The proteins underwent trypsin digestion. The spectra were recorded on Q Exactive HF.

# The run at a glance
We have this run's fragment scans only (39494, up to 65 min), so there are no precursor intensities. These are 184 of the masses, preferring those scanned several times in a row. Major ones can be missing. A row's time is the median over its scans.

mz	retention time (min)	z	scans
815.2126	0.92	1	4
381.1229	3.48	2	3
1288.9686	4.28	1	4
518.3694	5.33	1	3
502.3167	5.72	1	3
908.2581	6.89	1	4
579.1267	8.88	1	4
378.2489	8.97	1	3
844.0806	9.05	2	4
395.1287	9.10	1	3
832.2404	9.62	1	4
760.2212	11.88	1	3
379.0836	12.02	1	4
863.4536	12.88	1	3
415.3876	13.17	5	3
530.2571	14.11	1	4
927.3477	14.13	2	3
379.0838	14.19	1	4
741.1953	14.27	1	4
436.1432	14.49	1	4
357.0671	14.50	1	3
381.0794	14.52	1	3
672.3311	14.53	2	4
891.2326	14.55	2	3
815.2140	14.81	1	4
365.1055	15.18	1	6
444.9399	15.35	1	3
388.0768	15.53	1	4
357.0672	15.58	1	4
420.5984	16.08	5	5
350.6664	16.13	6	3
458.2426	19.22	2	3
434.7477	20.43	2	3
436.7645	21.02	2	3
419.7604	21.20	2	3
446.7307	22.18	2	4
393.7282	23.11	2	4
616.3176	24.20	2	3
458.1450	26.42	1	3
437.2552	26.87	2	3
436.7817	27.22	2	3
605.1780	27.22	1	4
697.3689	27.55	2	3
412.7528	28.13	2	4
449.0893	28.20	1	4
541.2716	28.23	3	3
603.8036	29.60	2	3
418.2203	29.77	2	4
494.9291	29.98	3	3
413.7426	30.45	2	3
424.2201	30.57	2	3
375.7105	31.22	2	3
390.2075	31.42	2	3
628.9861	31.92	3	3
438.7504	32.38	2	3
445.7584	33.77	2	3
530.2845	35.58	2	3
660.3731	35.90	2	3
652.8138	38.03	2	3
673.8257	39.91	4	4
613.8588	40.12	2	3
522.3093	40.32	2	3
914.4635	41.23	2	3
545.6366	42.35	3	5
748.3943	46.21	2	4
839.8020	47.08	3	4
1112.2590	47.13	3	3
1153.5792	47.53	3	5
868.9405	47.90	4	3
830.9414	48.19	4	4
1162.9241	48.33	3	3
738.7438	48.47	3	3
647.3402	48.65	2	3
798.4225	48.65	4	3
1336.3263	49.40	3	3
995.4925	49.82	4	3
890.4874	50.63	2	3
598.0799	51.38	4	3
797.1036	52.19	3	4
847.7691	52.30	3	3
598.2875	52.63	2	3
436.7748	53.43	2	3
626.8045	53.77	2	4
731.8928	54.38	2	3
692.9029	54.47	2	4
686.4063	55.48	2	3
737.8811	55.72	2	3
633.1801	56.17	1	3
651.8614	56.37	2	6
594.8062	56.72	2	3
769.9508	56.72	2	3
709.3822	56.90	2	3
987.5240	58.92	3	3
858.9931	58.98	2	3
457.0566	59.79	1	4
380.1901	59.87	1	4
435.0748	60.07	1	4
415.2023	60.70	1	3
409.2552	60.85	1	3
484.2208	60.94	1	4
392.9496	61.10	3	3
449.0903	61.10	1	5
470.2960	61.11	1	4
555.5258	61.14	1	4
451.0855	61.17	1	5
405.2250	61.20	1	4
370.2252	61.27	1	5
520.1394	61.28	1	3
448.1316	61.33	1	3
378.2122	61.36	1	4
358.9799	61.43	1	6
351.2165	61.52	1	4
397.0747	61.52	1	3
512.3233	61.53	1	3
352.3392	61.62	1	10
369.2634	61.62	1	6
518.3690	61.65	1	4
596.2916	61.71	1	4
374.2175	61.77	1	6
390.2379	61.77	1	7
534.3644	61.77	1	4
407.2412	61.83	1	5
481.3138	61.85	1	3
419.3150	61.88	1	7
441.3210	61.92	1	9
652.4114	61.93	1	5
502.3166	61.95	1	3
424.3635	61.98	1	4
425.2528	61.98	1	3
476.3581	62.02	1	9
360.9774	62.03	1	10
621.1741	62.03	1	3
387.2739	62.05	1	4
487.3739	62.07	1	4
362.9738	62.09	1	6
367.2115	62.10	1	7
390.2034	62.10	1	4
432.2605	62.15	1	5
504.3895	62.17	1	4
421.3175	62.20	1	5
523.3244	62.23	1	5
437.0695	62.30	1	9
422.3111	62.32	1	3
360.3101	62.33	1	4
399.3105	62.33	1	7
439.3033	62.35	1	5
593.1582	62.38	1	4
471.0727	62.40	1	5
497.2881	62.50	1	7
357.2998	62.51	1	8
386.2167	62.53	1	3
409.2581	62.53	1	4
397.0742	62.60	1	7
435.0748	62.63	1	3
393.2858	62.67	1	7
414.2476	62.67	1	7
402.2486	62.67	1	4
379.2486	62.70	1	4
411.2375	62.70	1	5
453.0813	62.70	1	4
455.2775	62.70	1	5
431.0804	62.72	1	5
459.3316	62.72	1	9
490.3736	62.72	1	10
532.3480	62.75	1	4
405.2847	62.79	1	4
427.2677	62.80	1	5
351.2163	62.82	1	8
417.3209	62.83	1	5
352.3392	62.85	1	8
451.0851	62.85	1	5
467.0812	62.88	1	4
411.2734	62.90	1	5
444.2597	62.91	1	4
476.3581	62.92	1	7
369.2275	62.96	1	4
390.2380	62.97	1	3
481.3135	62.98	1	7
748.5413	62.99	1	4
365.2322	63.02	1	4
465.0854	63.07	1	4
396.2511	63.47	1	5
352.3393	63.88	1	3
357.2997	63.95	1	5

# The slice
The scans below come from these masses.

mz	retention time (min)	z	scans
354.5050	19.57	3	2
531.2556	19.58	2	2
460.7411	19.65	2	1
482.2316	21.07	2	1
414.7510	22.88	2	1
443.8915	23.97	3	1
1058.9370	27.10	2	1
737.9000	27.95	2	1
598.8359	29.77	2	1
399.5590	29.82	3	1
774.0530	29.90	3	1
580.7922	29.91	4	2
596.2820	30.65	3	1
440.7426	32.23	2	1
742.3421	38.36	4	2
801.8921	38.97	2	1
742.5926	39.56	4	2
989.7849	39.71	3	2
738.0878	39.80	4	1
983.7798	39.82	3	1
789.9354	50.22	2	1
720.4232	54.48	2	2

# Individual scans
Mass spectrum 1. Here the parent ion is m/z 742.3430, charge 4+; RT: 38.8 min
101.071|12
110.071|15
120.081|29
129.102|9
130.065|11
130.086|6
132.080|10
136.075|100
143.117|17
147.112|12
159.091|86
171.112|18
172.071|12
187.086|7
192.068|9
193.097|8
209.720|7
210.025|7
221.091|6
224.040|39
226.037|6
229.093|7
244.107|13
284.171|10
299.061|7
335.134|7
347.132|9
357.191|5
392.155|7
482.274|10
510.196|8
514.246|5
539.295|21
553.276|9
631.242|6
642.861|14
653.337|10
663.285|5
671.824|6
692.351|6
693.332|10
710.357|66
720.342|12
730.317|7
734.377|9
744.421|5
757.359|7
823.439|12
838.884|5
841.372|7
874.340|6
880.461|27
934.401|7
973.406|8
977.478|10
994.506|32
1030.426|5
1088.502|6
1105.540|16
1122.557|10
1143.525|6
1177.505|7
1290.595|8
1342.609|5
Candidate: LGWSQYHDVGFYGNGYQNGIGNGPTHK
Assignment confidence: confident
Lower-ranked matches: none
Annotated peaks:
imm Q	101.071
imm H	110.071
imm F	120.081
y1-H2O+	129.102
y1-NH3+	130.086
imm Y	136.075
a2+	143.117
y1+	147.112
imm W	159.091
b2+	171.112
int GN	172.071
int YG-CO	193.097
int YG	221.091
int GNG	229.093
int GW	244.107
y2+	284.171
int YGN	335.134
b3+	357.191
int YGNG	392.155
y4+	482.274
y5+	539.295
y11-NH3++	553.276
y6+	653.337
y13++	671.824
y7-H2O+	692.351
y7-NH3+	693.332
y7+	710.357
y14-NH3++	720.342
y15++	757.359
y8+	823.439
y16++	838.884
b15++	841.372
y9+	880.461
y10-NH3+	977.478
y10+	994.506
y11-NH3+	1105.540
y11+	1122.557
b10+	1143.525
b11+	1290.595

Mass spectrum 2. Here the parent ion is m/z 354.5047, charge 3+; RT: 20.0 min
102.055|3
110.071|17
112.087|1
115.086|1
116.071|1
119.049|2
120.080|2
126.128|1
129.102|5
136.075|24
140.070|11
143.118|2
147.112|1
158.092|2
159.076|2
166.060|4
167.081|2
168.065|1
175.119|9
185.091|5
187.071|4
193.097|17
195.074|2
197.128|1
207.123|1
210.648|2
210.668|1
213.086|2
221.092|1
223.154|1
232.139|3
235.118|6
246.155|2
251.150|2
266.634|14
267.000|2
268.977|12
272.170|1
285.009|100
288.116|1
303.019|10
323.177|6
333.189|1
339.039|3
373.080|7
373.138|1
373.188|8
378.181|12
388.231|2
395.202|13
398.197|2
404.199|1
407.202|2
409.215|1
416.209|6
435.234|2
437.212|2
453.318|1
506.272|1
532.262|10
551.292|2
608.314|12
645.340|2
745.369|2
Candidate: ETGEIHYGR
Assignment confidence: confident
Lower-ranked matches: none
Annotated peaks:
a1+	102.055
imm H	110.071
imm R-NH3	112.087
imm Y	136.075
y1-NH3+	158.092
y1+	175.119
b2-H2O+	213.086
y2+	232.139
y4++	266.634
b3+	288.116
y5++	323.177
y3-NH3+	378.181
y3+	395.202
y7-H2O++	407.202
y7++	416.209
int GEIH	437.212
y4+	532.262
y5+	645.340

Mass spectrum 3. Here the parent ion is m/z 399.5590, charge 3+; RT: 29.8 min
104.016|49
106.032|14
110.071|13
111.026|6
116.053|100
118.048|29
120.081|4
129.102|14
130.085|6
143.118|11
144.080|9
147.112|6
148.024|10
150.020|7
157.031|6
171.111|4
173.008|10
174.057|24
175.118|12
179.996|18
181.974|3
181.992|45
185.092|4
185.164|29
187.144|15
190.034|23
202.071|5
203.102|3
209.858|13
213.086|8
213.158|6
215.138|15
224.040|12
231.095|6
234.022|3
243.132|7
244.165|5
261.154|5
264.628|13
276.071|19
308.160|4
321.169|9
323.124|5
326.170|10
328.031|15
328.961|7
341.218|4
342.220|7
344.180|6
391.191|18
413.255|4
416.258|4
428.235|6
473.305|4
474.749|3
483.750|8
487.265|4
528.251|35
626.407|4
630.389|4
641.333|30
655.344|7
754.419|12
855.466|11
Candidate: VLETILHSER
Assignment confidence: confident
Lower-ranked matches: none
Annotated peaks:
imm H	110.071
y1+	175.118
a2+	185.164
b2+	213.158
y4++	264.628
y5++	321.169
int LET-H2O	326.170
int LET	344.180
y3+	391.191
y7++	428.235
y8-H2O++	483.750
y4+	528.251
y5+	641.333
y6+	754.419
y7+	855.466

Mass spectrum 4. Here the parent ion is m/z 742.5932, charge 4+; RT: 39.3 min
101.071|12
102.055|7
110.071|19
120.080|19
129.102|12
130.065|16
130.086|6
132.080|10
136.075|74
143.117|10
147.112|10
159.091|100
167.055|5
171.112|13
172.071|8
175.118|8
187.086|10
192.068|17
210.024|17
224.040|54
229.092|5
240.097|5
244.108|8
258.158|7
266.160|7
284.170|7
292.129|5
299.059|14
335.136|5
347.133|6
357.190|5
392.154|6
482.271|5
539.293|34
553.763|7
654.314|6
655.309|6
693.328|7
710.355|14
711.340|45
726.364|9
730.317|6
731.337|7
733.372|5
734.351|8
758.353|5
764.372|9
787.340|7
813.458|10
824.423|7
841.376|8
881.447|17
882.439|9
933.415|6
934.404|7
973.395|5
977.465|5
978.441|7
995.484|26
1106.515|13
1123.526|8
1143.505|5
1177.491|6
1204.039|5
Relative to scan 1, the neutral mass is about 1.00 Da heavier. Shared peaks include scan 1's b2+, b3+, b10+, b15++, y1+, y2+, y4+ and y5+. Moved by the same mass: that scan's y8+ to 824.423, y9+ to 881.447, y10+ to 995.484.
Candidate: LGWSQYHDVGFYGNGYQNGIGN[+0.9840]GPTHK
Assignment confidence: confident
Lower-ranked matches: none
Annotated peaks:
imm Q	101.071
imm H	110.071
imm F	120.080
y1-H2O+	129.102
y1-NH3+	130.086
imm Y	136.075
a2+	143.117
y1+	147.112
imm W	159.091
b2+	171.112
int GN	172.071
int GNG	229.092
int GW	244.108
y2-H2O+	266.160
y2+	284.170
int QY	292.129
int YGN	335.136
b3+	357.190
int YGNG	392.154
y4+	482.271
y5+	539.293
y11-NH3++	553.763
y6+	654.314
y7-H2O+	693.328
y7+	711.340
y8+	824.423
b15++	841.376
y9+	881.447
y10-H2O+	977.465
y10+	995.484
y11-NH3+	1106.515
b10+	1143.505

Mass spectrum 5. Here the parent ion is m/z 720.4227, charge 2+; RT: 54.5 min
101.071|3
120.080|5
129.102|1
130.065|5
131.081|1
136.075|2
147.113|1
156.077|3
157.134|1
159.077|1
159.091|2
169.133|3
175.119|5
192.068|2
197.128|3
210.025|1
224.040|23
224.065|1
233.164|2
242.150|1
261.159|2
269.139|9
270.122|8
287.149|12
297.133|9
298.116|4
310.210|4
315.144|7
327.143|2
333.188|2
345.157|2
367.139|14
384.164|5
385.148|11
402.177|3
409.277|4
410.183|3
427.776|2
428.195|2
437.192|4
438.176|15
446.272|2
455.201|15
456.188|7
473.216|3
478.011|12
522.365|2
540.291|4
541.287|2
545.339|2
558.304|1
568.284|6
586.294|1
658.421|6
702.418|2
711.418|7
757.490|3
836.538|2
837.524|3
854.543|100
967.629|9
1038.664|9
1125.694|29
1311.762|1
Candidate: QWSAIPVIVLSAR
Assignment confidence: confident
Lower-ranked matches: none
Annotated peaks:
a1+	101.071
int SA-CO	131.081
int SA	159.077
imm W	159.091
int PV-CO	169.133
y1+	175.119
int PV	197.128
a2+	287.149
b2-H2O+	297.133
b2-NH3+	298.116
int IPV	310.210
b2+	315.144
int WSA-H2O	327.143
y3+	333.188
int WSA	345.157
b3-H2O+	384.164
b3-NH3+	385.148
b3+	402.177
int PVIV	409.277
y8++	427.776
y4+	446.272
b4-H2O+	455.201
b4-NH3+	456.188
b4+	473.216
int PVIVL	522.365
y5+	545.339
a5+	558.304
b5-H2O+	568.284
b5+	586.294
y6+	658.421
parent-H2O++	711.418
y7+	757.490
y8-H2O+	836.538
y8-NH3+	837.524
y8+	854.543
y9+	967.629
y10+	1038.664
y11+	1125.694
y12+	1311.762

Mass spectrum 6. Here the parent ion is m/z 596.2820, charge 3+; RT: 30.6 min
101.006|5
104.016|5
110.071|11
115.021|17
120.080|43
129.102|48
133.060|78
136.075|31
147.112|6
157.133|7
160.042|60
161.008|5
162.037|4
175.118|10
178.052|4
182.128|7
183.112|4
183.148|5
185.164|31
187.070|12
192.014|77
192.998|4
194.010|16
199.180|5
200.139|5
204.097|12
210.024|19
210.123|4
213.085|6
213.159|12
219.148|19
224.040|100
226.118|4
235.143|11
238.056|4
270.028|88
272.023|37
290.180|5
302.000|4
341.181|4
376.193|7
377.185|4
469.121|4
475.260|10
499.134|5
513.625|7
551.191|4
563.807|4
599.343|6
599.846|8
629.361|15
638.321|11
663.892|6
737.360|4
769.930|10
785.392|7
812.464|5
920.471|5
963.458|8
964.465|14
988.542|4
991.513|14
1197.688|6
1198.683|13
Candidate: YVNAHQGTMFYVSNR
Assignment confidence: fairly confident
Lower-ranked matches: none
Annotated peaks:
imm H	110.071
imm F	120.080
imm Y	136.075
y1+	175.118
a2+	235.143
y3+	376.193
y4+	475.260
y5+	638.321
y6+	785.392

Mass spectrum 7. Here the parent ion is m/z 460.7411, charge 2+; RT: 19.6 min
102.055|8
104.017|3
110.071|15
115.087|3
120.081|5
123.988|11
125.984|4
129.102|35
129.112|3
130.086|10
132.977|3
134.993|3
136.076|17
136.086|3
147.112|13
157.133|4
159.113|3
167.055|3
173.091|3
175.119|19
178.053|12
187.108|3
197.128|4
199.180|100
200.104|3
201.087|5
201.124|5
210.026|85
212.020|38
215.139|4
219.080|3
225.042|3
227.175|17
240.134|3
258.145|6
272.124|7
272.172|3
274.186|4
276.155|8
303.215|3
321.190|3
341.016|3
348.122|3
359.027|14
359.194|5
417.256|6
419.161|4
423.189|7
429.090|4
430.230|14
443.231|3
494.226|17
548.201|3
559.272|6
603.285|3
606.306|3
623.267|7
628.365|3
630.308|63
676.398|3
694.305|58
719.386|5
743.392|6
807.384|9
Candidate: LIAEAM[+15.9949]EK
Assignment confidence: tentative
Lower-ranked matches: IIAEAM[+15.9949]EK (tentative)
Leucine and isoleucine cannot be told apart here.
Annotated peaks, taking the likeliest candidate:
imm E	102.055
y1-H2O+	129.102
y1-NH3+	130.086
y1+	147.112
a2+	199.180
b2+	227.175
y2-H2O+	258.145
int AEA	272.124
y2+	276.155
int EAM[+15.9949]	348.122
y3-CH4SO+	359.194
int AEAM[+15.9949]	419.161
y3+	423.189
y4-CH4SO+	430.230
y4+	494.226
y5-CH4SO+	559.272
y5+	623.267
y6-CH4SO+	630.308
y6+	694.305
y7-CH4SO+	743.392
y7+	807.384

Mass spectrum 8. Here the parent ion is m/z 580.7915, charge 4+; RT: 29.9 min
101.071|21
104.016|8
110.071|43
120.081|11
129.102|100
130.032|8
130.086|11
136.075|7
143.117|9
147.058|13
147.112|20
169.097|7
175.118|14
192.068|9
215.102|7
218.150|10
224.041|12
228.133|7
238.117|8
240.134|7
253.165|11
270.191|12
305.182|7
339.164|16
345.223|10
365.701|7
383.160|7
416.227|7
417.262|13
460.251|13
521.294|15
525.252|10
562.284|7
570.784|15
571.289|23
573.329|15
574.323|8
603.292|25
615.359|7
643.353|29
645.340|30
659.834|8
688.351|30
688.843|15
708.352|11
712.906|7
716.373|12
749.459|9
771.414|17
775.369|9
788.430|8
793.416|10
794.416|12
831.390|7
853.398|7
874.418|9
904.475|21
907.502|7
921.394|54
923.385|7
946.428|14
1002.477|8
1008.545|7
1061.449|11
Candidate: IRFPEQC[+71.0371]GIGVKPC[+71.0371]SEEGTK
Assignment confidence: fairly confident
Lower-ranked matches: none
Annotated peaks:
imm Q	101.071
imm F	120.081
y1-H2O+	129.102
y1-NH3+	130.086
y1+	147.112
int GIG	228.133
b2-NH3+	253.165
b2+	270.191
y3+	305.182
b3+	417.262
y9++	525.252
y11++	603.292
a5+	615.359
b5+	643.353
y12++	659.834
y13++	688.351
b6+	771.414
y14++	775.369
y8+	921.394
b8+	1002.477

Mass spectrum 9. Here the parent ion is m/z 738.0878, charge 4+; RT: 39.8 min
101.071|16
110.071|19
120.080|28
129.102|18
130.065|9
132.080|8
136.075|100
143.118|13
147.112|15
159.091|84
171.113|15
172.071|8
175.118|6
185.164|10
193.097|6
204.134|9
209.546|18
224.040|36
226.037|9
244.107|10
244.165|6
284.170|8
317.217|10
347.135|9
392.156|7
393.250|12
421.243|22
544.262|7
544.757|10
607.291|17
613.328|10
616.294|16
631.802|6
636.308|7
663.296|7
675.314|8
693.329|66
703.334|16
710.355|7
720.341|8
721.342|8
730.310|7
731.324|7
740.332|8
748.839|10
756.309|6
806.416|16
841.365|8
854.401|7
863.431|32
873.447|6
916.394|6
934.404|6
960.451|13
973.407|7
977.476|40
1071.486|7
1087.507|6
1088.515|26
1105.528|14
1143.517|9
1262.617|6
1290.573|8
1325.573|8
Compared with scan 1, this peptide measures about 17.02 Da lighter. The peaks in common include scan 1's b2+, b10+, b11+, b15++, y1+ and y2+. Moved by the same mass: scan 1's y6+ to 636.308, y7+ to 693.329, y8+ to 806.416, y9+ to 863.431, y10+ to 977.476.
Candidate: LGWSQYHDVGFYGNGYQNGIGN[-17.0265]GPTHK
Assignment confidence: leaning
Lower-ranked matches: none
Annotated peaks:
imm Q	101.071
imm H	110.071
imm F	120.080
y1-H2O+	129.102
imm Y	136.075
a2+	143.118
y1+	147.112
imm W	159.091
b2+	171.113
int GN	172.071
int GW	244.107
y2+	284.170
int YGNG	392.156
y11-H2O++	544.262
y11-NH3++	544.757
y6+	636.308
y7-H2O+	675.314
y7+	693.329
y14++	720.341
y15-NH3++	740.332
y15++	748.839
y8+	806.416
b15++	841.365
b7-H2O+	854.401
y9+	863.431
y10-NH3+	960.451
y10+	977.476
y11-H2O+	1087.507
y11-NH3+	1088.515
y11+	1105.528
b10+	1143.517
b11+	1290.573

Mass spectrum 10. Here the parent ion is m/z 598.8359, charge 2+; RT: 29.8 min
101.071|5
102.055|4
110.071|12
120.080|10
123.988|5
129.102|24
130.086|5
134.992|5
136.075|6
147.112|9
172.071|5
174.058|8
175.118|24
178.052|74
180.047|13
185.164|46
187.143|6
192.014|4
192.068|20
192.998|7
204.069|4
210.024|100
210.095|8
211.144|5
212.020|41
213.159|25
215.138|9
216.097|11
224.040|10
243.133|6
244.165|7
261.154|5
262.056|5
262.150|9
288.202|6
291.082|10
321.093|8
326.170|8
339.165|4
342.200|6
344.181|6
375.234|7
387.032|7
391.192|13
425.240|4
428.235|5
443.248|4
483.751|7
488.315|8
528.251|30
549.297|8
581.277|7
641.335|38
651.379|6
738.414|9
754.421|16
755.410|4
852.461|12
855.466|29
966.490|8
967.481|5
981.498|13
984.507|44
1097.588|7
Same neutral mass as scan 3, in a different charge state and at about the same time. The peaks in common include scan 3's b2+, y1+, y3+, y4+, y5+, y6+, y7+ and y7++.
Candidate: VLETILHSER
Assignment confidence: confident
Lower-ranked matches: none
Annotated peaks:
imm E	102.055
imm H	110.071
y1+	175.118
a2+	185.164
b2+	213.159
int LET-H2O	326.170
b3+	342.200
int LET	344.181
y3+	391.192
b4-H2O+	425.240
y7++	428.235
b4+	443.248
y8-H2O++	483.751
y4+	528.251
y9++	549.297
y5+	641.335
y6+	754.421
y7+	855.466
y8-H2O+	966.490
y8-NH3+	967.481
y8+	984.507
y9+	1097.588

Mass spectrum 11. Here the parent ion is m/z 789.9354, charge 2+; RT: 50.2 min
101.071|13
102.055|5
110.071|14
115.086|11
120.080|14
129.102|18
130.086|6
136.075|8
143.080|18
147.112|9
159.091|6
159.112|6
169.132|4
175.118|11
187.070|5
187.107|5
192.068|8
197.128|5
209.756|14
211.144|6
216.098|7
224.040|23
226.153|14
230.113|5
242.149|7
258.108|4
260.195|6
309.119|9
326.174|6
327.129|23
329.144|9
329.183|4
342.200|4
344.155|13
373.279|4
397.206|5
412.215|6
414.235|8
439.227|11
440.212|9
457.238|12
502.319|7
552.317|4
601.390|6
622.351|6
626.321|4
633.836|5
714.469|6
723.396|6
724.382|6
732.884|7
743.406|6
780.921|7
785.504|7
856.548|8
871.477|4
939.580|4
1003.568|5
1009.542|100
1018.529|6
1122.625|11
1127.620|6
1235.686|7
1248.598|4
Candidate: QSQLIPQFSYVIR
Assignment confidence: fairly confident
Lower-ranked matches: none
Annotated peaks:
a1+	101.071
imm F	120.080
imm Y	136.075
y1+	175.118
b2+	216.098
b3-NH3+	327.129
int SQL	329.183
b3+	344.155
b4-H2O+	439.227
b4-NH3+	440.212
b4+	457.238
parent-H2O++	780.921
y8+	1009.542
y9+	1122.625

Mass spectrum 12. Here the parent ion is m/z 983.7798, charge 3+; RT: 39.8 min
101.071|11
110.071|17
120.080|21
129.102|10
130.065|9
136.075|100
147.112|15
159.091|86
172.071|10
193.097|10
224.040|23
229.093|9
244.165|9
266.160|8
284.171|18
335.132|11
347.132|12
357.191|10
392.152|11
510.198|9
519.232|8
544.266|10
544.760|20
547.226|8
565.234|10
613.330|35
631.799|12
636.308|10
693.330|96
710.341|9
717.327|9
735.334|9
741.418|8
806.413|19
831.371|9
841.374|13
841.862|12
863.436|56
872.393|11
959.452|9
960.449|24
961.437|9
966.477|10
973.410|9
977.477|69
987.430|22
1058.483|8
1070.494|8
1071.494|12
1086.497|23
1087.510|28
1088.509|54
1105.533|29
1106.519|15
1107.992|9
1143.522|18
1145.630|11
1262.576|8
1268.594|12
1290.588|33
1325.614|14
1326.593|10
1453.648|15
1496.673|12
Against scan 1, the neutral mass is about 17.03 Da lighter. The peaks in common include scan 1's b3+, b10+, b11+, b15++, y1+ and y2+. Moved by the same mass: that scan's y6+ to 636.308, y7+ to 693.330, y8+ to 806.413, y9+ to 863.436, y10+ to 977.477.
Candidate: LGWSQYHDVGFYGNGYQNGIGN[-17.0265]GPTHK
Assignment confidence: leaning
Lower-ranked matches: none
Annotated peaks:
imm Q	101.071
imm H	110.071
imm F	120.080
y1-H2O+	129.102
imm Y	136.075
y1+	147.112
imm W	159.091
int GN	172.071
int GNG	229.093
y2-H2O+	266.160
y2+	284.171
int YGN	335.132
b3+	357.191
int YGNG	392.152
y11-H2O++	544.266
y11-NH3++	544.760
int WSQY	565.234
y6+	636.308
y7+	693.330
b6-H2O+	717.327
y8+	806.413
b15++	841.374
y9+	863.436
b7+	872.393
y10-NH3+	960.449
y10+	977.477
b8+	987.430
b9+	1086.497
y11-NH3+	1088.509
y11+	1105.533
y21++	1107.992
b10+	1143.522
y12+	1268.594
b11+	1290.588
y13+	1325.614
b12+	1453.648
y15+	1496.673

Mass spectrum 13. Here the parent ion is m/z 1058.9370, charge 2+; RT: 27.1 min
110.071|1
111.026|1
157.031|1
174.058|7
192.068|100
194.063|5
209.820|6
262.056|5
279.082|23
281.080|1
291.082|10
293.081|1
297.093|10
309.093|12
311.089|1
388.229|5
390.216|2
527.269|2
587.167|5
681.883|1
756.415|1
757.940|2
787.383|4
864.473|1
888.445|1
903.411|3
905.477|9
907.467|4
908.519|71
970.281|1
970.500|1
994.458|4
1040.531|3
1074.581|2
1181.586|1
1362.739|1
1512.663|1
Candidate: no reliable match

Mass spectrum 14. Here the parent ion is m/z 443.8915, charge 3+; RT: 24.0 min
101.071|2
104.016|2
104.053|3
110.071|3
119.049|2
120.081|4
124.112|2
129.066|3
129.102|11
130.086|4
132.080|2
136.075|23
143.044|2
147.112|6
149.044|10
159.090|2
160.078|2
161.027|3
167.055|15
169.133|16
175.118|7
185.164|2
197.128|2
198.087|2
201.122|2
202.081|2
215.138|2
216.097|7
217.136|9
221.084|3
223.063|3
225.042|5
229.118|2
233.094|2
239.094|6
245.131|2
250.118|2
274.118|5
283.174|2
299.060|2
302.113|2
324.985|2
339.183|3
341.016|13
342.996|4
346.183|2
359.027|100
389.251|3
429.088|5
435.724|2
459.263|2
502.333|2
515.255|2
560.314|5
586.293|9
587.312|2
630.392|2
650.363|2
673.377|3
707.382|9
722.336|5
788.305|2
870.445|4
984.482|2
Candidate: LMTNYGGGNFKK
Assignment confidence: confident
Lower-ranked matches: none
Annotated peaks:
imm M	104.053
imm F	120.081
y1-H2O+	129.102
y1-NH3+	130.086
imm Y	136.075
y1+	147.112
a2+	217.136
b2+	245.131
b3+	346.183
y8++	435.724
y6+	650.363
y7+	707.382
y8+	870.445
y9+	984.482

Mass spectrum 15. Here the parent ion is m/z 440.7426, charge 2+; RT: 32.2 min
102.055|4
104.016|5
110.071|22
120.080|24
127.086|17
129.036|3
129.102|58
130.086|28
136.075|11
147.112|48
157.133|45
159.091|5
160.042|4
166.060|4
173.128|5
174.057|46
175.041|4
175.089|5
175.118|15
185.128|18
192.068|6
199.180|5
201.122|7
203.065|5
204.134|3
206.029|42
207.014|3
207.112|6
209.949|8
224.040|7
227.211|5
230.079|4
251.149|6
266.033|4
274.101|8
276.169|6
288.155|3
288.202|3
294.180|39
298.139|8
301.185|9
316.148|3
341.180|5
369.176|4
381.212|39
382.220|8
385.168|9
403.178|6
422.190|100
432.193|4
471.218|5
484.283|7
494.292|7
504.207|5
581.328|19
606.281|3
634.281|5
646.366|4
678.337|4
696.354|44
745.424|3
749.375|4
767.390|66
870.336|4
Candidate: IADSISFK
Assignment confidence: confident
Lower-ranked matches: none
Annotated peaks:
imm F	120.080
y1-H2O+	129.102
y1-NH3+	130.086
y1+	147.112
a2+	157.133
int SI-CO	173.128
b2+	185.128
int SI	201.122
int DS	203.065
int ADS	274.101
y2-H2O+	276.169
int SIS	288.155
y2+	294.180
int DSI-H2O	298.139
int DSI	316.148
b4-H2O+	369.176
y3+	381.212
int DSIS	403.178
y4+	494.292
y5+	581.328
y6-H2O+	678.337
y6+	696.354
y7-H2O+	749.375
y7+	767.390

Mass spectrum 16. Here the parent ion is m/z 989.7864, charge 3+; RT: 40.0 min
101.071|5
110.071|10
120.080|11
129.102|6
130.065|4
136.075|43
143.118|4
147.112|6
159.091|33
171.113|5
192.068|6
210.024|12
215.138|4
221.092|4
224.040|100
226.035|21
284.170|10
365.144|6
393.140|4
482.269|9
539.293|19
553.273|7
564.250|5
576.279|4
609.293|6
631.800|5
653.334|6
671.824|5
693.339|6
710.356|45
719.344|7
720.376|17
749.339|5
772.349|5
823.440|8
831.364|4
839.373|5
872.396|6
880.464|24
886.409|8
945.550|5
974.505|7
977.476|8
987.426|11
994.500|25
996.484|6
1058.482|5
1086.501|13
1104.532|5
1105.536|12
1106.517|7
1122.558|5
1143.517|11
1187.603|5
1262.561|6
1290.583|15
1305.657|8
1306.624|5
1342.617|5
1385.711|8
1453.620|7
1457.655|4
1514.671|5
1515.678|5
The same neutral mass as scan 4, at another charge. A modification may sit on another residue here, which would move the fragments between the two sites. The peaks in common include that scan's b2+, b10+, y1+, y2+, y4+ and y5+.
Candidate: LGWSQYHDVGFYGN[+0.9840]GYQNGIGNGPTHK
Assignment confidence: confident
Lower-ranked matches: none
Annotated peaks:
imm Q	101.071
imm H	110.071
imm F	120.080
y1-H2O+	129.102
imm Y	136.075
a2+	143.118
y1+	147.112
imm W	159.091
b2+	171.113
int YG	221.092
y2+	284.170
int YGN[+0.9840]G	393.140
y4+	482.269
y5+	539.293
y11-NH3++	553.273
y6+	653.334
y13++	671.824
y7+	710.356
y15-NH3++	749.339
y8+	823.440
y16++	839.373
b7+	872.396
y9+	880.464
y10-NH3+	977.476
b8+	987.426
y10+	994.500
b9+	1086.501
y11-NH3+	1105.536
y11+	1122.558
b10+	1143.517
y23++	1262.561
b11+	1290.583
y14+	1457.655

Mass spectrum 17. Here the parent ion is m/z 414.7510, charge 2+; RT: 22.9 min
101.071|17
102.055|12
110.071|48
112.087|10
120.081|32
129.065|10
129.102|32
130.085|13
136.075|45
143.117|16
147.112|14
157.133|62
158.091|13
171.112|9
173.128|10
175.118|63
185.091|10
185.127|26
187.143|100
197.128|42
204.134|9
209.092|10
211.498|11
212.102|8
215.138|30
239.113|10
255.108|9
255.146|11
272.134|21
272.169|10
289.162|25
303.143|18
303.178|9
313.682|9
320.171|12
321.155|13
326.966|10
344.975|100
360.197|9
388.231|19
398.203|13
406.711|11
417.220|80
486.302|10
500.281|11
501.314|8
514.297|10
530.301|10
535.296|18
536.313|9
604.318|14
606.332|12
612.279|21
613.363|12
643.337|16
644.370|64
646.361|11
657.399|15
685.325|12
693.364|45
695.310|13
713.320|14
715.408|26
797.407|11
Candidate: LAGTLTPR
Assignment confidence: leaning
Lower-ranked matches: none
Annotated peaks:
imm R-NH3	112.087
a2+	157.133
y1-NH3+	158.091
y1+	175.118
b2+	185.127
y2-NH3+	255.146
y2+	272.169
y6-H2O++	313.682
y4+	486.302
y6+	644.370
y7+	715.408

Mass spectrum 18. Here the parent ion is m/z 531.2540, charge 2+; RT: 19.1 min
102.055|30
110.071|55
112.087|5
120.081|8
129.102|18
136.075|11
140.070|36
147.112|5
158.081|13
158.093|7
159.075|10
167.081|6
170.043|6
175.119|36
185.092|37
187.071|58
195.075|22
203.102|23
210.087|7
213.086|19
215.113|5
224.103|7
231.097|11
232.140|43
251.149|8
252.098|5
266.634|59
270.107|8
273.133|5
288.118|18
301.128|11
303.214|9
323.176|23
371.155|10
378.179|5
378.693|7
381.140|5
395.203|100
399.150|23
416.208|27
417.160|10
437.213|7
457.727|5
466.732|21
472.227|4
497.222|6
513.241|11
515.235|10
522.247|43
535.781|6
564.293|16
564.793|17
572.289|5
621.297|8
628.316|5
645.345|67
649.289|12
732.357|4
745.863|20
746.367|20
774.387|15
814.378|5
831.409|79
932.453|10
The same neutral mass as scan 2, at another charge. Shared peaks include scan 2's b3+, y1+, y2+, y3+, y4++, y5+, y5++ and y7++.
Candidate: ETGEIHYGR
Assignment confidence: confident
Lower-ranked matches: none
Annotated peaks:
a1+	102.055
imm H	110.071
imm R-NH3	112.087
imm Y	136.075
y1-NH3+	158.093
int TG	159.075
y1+	175.119
int GE	187.071
a2+	203.102
b2-H2O+	213.086
y2-NH3+	215.113
b2+	231.097
y2+	232.140
int IH	251.149
y4++	266.634
b3-H2O+	270.107
int HY-CO	273.133
b3+	288.118
int HY	301.128
y5++	323.176
y3-NH3+	378.179
y6-H2O++	378.693
y3+	395.203
b4-H2O+	399.150
y7++	416.208
b4+	417.160
int GEIH	437.213
y8-H2O++	457.727
y8++	466.732
y4-NH3+	515.235
parent-H2O++	522.247
y5-NH3+	628.316
y5+	645.345
b6-H2O+	649.289
y6+	774.387
y7-NH3+	814.378
y7+	831.409
y8+	932.453

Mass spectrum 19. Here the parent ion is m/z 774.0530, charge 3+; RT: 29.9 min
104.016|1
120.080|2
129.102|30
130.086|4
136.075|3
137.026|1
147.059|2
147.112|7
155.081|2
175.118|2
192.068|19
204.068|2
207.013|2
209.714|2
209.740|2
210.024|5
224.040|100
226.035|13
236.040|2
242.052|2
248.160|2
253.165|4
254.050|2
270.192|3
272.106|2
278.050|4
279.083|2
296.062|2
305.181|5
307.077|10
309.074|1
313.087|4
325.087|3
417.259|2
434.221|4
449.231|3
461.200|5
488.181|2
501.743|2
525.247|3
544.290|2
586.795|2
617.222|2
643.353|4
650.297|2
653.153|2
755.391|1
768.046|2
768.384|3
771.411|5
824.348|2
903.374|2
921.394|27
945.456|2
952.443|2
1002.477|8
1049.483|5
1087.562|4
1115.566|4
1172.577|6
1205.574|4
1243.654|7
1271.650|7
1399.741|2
The same neutral mass as scan 8, at another charge and at about the same time. Recurring here: scan 8's b3+, b5+, b6+, b8+, y1+, y3+, y8+ and y9++.
Candidate: IRFPEQC[+71.0371]GIGVKPC[+71.0371]SEEGTK
Assignment confidence: fairly confident
Lower-ranked matches: none
Annotated peaks:
imm F	120.080
y1-H2O+	129.102
y1-NH3+	130.086
y1+	147.112
y2+	248.160
b2-NH3+	253.165
b2+	270.192
y3+	305.181
b3+	417.259
y4+	434.221
y8++	461.200
int PC[+71.0371]SE	488.181
b8++	501.743
y9++	525.247
b10++	586.795
int PC[+71.0371]SEE	617.222
b5+	643.353
y6+	650.297
parent-H2O+++	768.046
parent-H2O+++ 13C	768.384
b6+	771.411
y7+	824.348
y8+	921.394
b7+	945.456
y17++	952.443
b8+	1002.477
y9+	1049.483
a9+	1087.562
b9+	1115.566
b10+	1172.577
y11+	1205.574
a11+	1243.654
b11+	1271.650
b12+	1399.741

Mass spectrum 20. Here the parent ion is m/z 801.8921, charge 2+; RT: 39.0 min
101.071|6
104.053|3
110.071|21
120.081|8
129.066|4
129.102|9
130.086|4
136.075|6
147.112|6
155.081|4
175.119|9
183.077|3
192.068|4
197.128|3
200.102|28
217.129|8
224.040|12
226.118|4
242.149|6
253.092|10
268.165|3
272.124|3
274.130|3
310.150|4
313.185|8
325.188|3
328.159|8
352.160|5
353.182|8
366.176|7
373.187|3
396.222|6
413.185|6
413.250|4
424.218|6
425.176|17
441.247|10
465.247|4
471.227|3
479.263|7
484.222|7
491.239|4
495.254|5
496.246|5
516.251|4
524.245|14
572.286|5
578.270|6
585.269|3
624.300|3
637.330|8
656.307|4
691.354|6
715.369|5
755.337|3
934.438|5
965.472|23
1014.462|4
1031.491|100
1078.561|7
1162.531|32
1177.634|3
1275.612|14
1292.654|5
Candidate: GAAQLMPNELSGGMAR
Assignment confidence: confident
Lower-ranked matches: none
Annotated peaks:
a2+	101.071
imm M	104.053
b2+	129.066
y1+	175.119
b3+	200.102
int QL	242.149
b4-H2O+	310.150
int AQL	313.185
b4+	328.159
int QLM	373.187
a5+	413.250
b5-NH3+	424.218
b5+	441.247
y5+	491.239
y10++	516.251
b6+	572.286
y6+	578.270
y7+	691.354
y9+	934.438
y10-NH3+	1014.462
y10+	1031.491
y11+	1162.531
y12+	1275.612

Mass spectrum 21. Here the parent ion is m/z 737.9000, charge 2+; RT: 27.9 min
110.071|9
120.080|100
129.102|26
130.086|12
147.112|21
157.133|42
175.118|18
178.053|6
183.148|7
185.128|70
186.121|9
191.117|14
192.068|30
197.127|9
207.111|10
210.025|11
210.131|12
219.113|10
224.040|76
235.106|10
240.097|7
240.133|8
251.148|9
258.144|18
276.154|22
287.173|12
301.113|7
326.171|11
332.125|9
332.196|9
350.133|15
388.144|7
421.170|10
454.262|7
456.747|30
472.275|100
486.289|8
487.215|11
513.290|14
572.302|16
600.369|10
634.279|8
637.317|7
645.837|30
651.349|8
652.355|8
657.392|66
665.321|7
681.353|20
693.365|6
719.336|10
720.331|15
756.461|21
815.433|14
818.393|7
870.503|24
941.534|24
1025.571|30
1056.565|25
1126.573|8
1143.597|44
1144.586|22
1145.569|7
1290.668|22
Candidate: IAFSDANVGKPVEK
Assignment confidence: confident
Lower-ranked matches: none
Annotated peaks:
imm F	120.080
y1-H2O+	129.102
y1-NH3+	130.086
y1+	147.112
a2+	157.133
b2+	185.128
int AF-CO	191.117
int PV	197.127
int FS-CO	207.111
int AF	219.113
int FS	235.106
y2-H2O+	258.144
y2+	276.154
int DAN	301.113
int PVE	326.171
int FSD-H2O	332.125
b3+	332.196
int FSD	350.133
int SDAN	388.144
int AFSD	421.170
y4-H2O+	454.262
y4+	472.275
y11++	572.302
y5+	600.369
y12-NH3++	637.317
y12++	645.837
y6+	657.392
y13++	681.353
b7+	719.336
y7+	756.461
y8+	870.503
y9+	941.534
y10+	1056.565
y11-NH3+	1126.573
y11+	1143.597
y12+	1290.668

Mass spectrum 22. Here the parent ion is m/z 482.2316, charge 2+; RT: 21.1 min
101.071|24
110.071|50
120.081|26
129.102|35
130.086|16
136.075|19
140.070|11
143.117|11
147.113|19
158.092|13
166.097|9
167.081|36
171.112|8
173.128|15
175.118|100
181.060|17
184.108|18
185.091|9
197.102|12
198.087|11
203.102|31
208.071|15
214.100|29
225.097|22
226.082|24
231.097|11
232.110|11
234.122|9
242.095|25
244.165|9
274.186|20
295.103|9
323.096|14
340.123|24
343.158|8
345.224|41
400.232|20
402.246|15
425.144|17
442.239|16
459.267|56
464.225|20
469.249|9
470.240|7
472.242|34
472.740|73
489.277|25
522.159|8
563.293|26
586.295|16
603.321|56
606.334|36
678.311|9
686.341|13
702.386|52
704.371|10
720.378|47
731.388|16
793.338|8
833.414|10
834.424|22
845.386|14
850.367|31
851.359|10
Candidate: LGDDYPQR
Assignment confidence: confident
Lower-ranked matches: none
Annotated peaks:
imm Q	101.071
imm Y	136.075
a2+	143.117
y1-NH3+	158.092
b2+	171.112
y1+	175.118
y3+	400.232
y4+	563.293
y5+	678.311
y6+	793.338
y7+	850.367

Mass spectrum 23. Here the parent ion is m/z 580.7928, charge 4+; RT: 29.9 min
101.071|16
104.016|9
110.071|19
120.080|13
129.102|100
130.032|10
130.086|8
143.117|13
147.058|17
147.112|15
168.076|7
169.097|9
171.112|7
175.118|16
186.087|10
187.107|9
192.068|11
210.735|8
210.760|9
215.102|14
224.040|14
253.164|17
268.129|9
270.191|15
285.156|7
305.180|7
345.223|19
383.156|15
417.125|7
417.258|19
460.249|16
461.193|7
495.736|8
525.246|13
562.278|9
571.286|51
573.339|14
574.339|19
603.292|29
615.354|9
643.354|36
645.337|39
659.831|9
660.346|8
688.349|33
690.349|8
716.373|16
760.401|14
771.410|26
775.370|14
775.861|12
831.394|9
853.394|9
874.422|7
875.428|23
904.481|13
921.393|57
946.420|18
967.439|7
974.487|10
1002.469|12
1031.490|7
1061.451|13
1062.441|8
The same neutral mass as scan 19, at another charge and at about the same time. Shared peaks include that scan's b3+, b5+, b6+, b8+, y1+, y3+, y8+ and y9++.
Candidate: IRFPEQC[+71.0371]GIGVKPC[+71.0371]SEEGTK
Assignment confidence: fairly confident
Lower-ranked matches: none
Annotated peaks:
imm Q	101.071
imm F	120.080
y1-H2O+	129.102
y1-NH3+	130.086
y1+	147.112
b2-NH3+	253.164
b2+	270.191
y3+	305.180
b3+	417.258
y9++	525.246
y11++	603.292
a5+	615.354
b5+	643.354
y12++	659.831
y13++	688.349
b6+	771.410
y14++	775.370
y8+	921.393
a8+	974.487
b8+	1002.469

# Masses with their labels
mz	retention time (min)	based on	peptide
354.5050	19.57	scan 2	ETGEIHYGR
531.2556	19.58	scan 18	ETGEIHYGR
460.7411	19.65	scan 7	LIAEAM[+15.9949]EK (I or L uncertain)
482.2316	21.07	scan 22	LGDDYPQR
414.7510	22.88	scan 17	LAGTLTPR (uncertain)
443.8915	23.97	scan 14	LMTNYGGGNFKK
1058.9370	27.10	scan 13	unknown
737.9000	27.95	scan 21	IAFSDANVGKPVEK
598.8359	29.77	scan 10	VLETILHSER
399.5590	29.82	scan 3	VLETILHSER
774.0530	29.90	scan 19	IRFPEQC[+71.0371]GIGVKPC[+71.0371]SEEGTK
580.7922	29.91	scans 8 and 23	IRFPEQC[+71.0371]GIGVKPC[+71.0371]SEEGTK
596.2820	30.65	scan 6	YVNAHQGTMFYVSNR
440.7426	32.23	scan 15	IADSISFK
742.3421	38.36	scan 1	LGWSQYHDVGFYGNGYQNGIGNGPTHK
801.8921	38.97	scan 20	GAAQLMPNELSGGMAR
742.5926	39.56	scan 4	LGWSQYHDVGFYGNGYQNGIGN[+0.9840]GPTHK
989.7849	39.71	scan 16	LGWSQYHDVGFYGN[+0.9840]GYQNGIGNGPTHK
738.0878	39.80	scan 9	LGWSQYHDVGFYGNGYQNGIGN[-17.0265]GPTHK (uncertain)
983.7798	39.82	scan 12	LGWSQYHDVGFYGNGYQNGIGN[-17.0265]GPTHK (uncertain)
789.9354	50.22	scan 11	QSQLIPQFSYVIR
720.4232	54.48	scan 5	QWSAIPVIVLSAR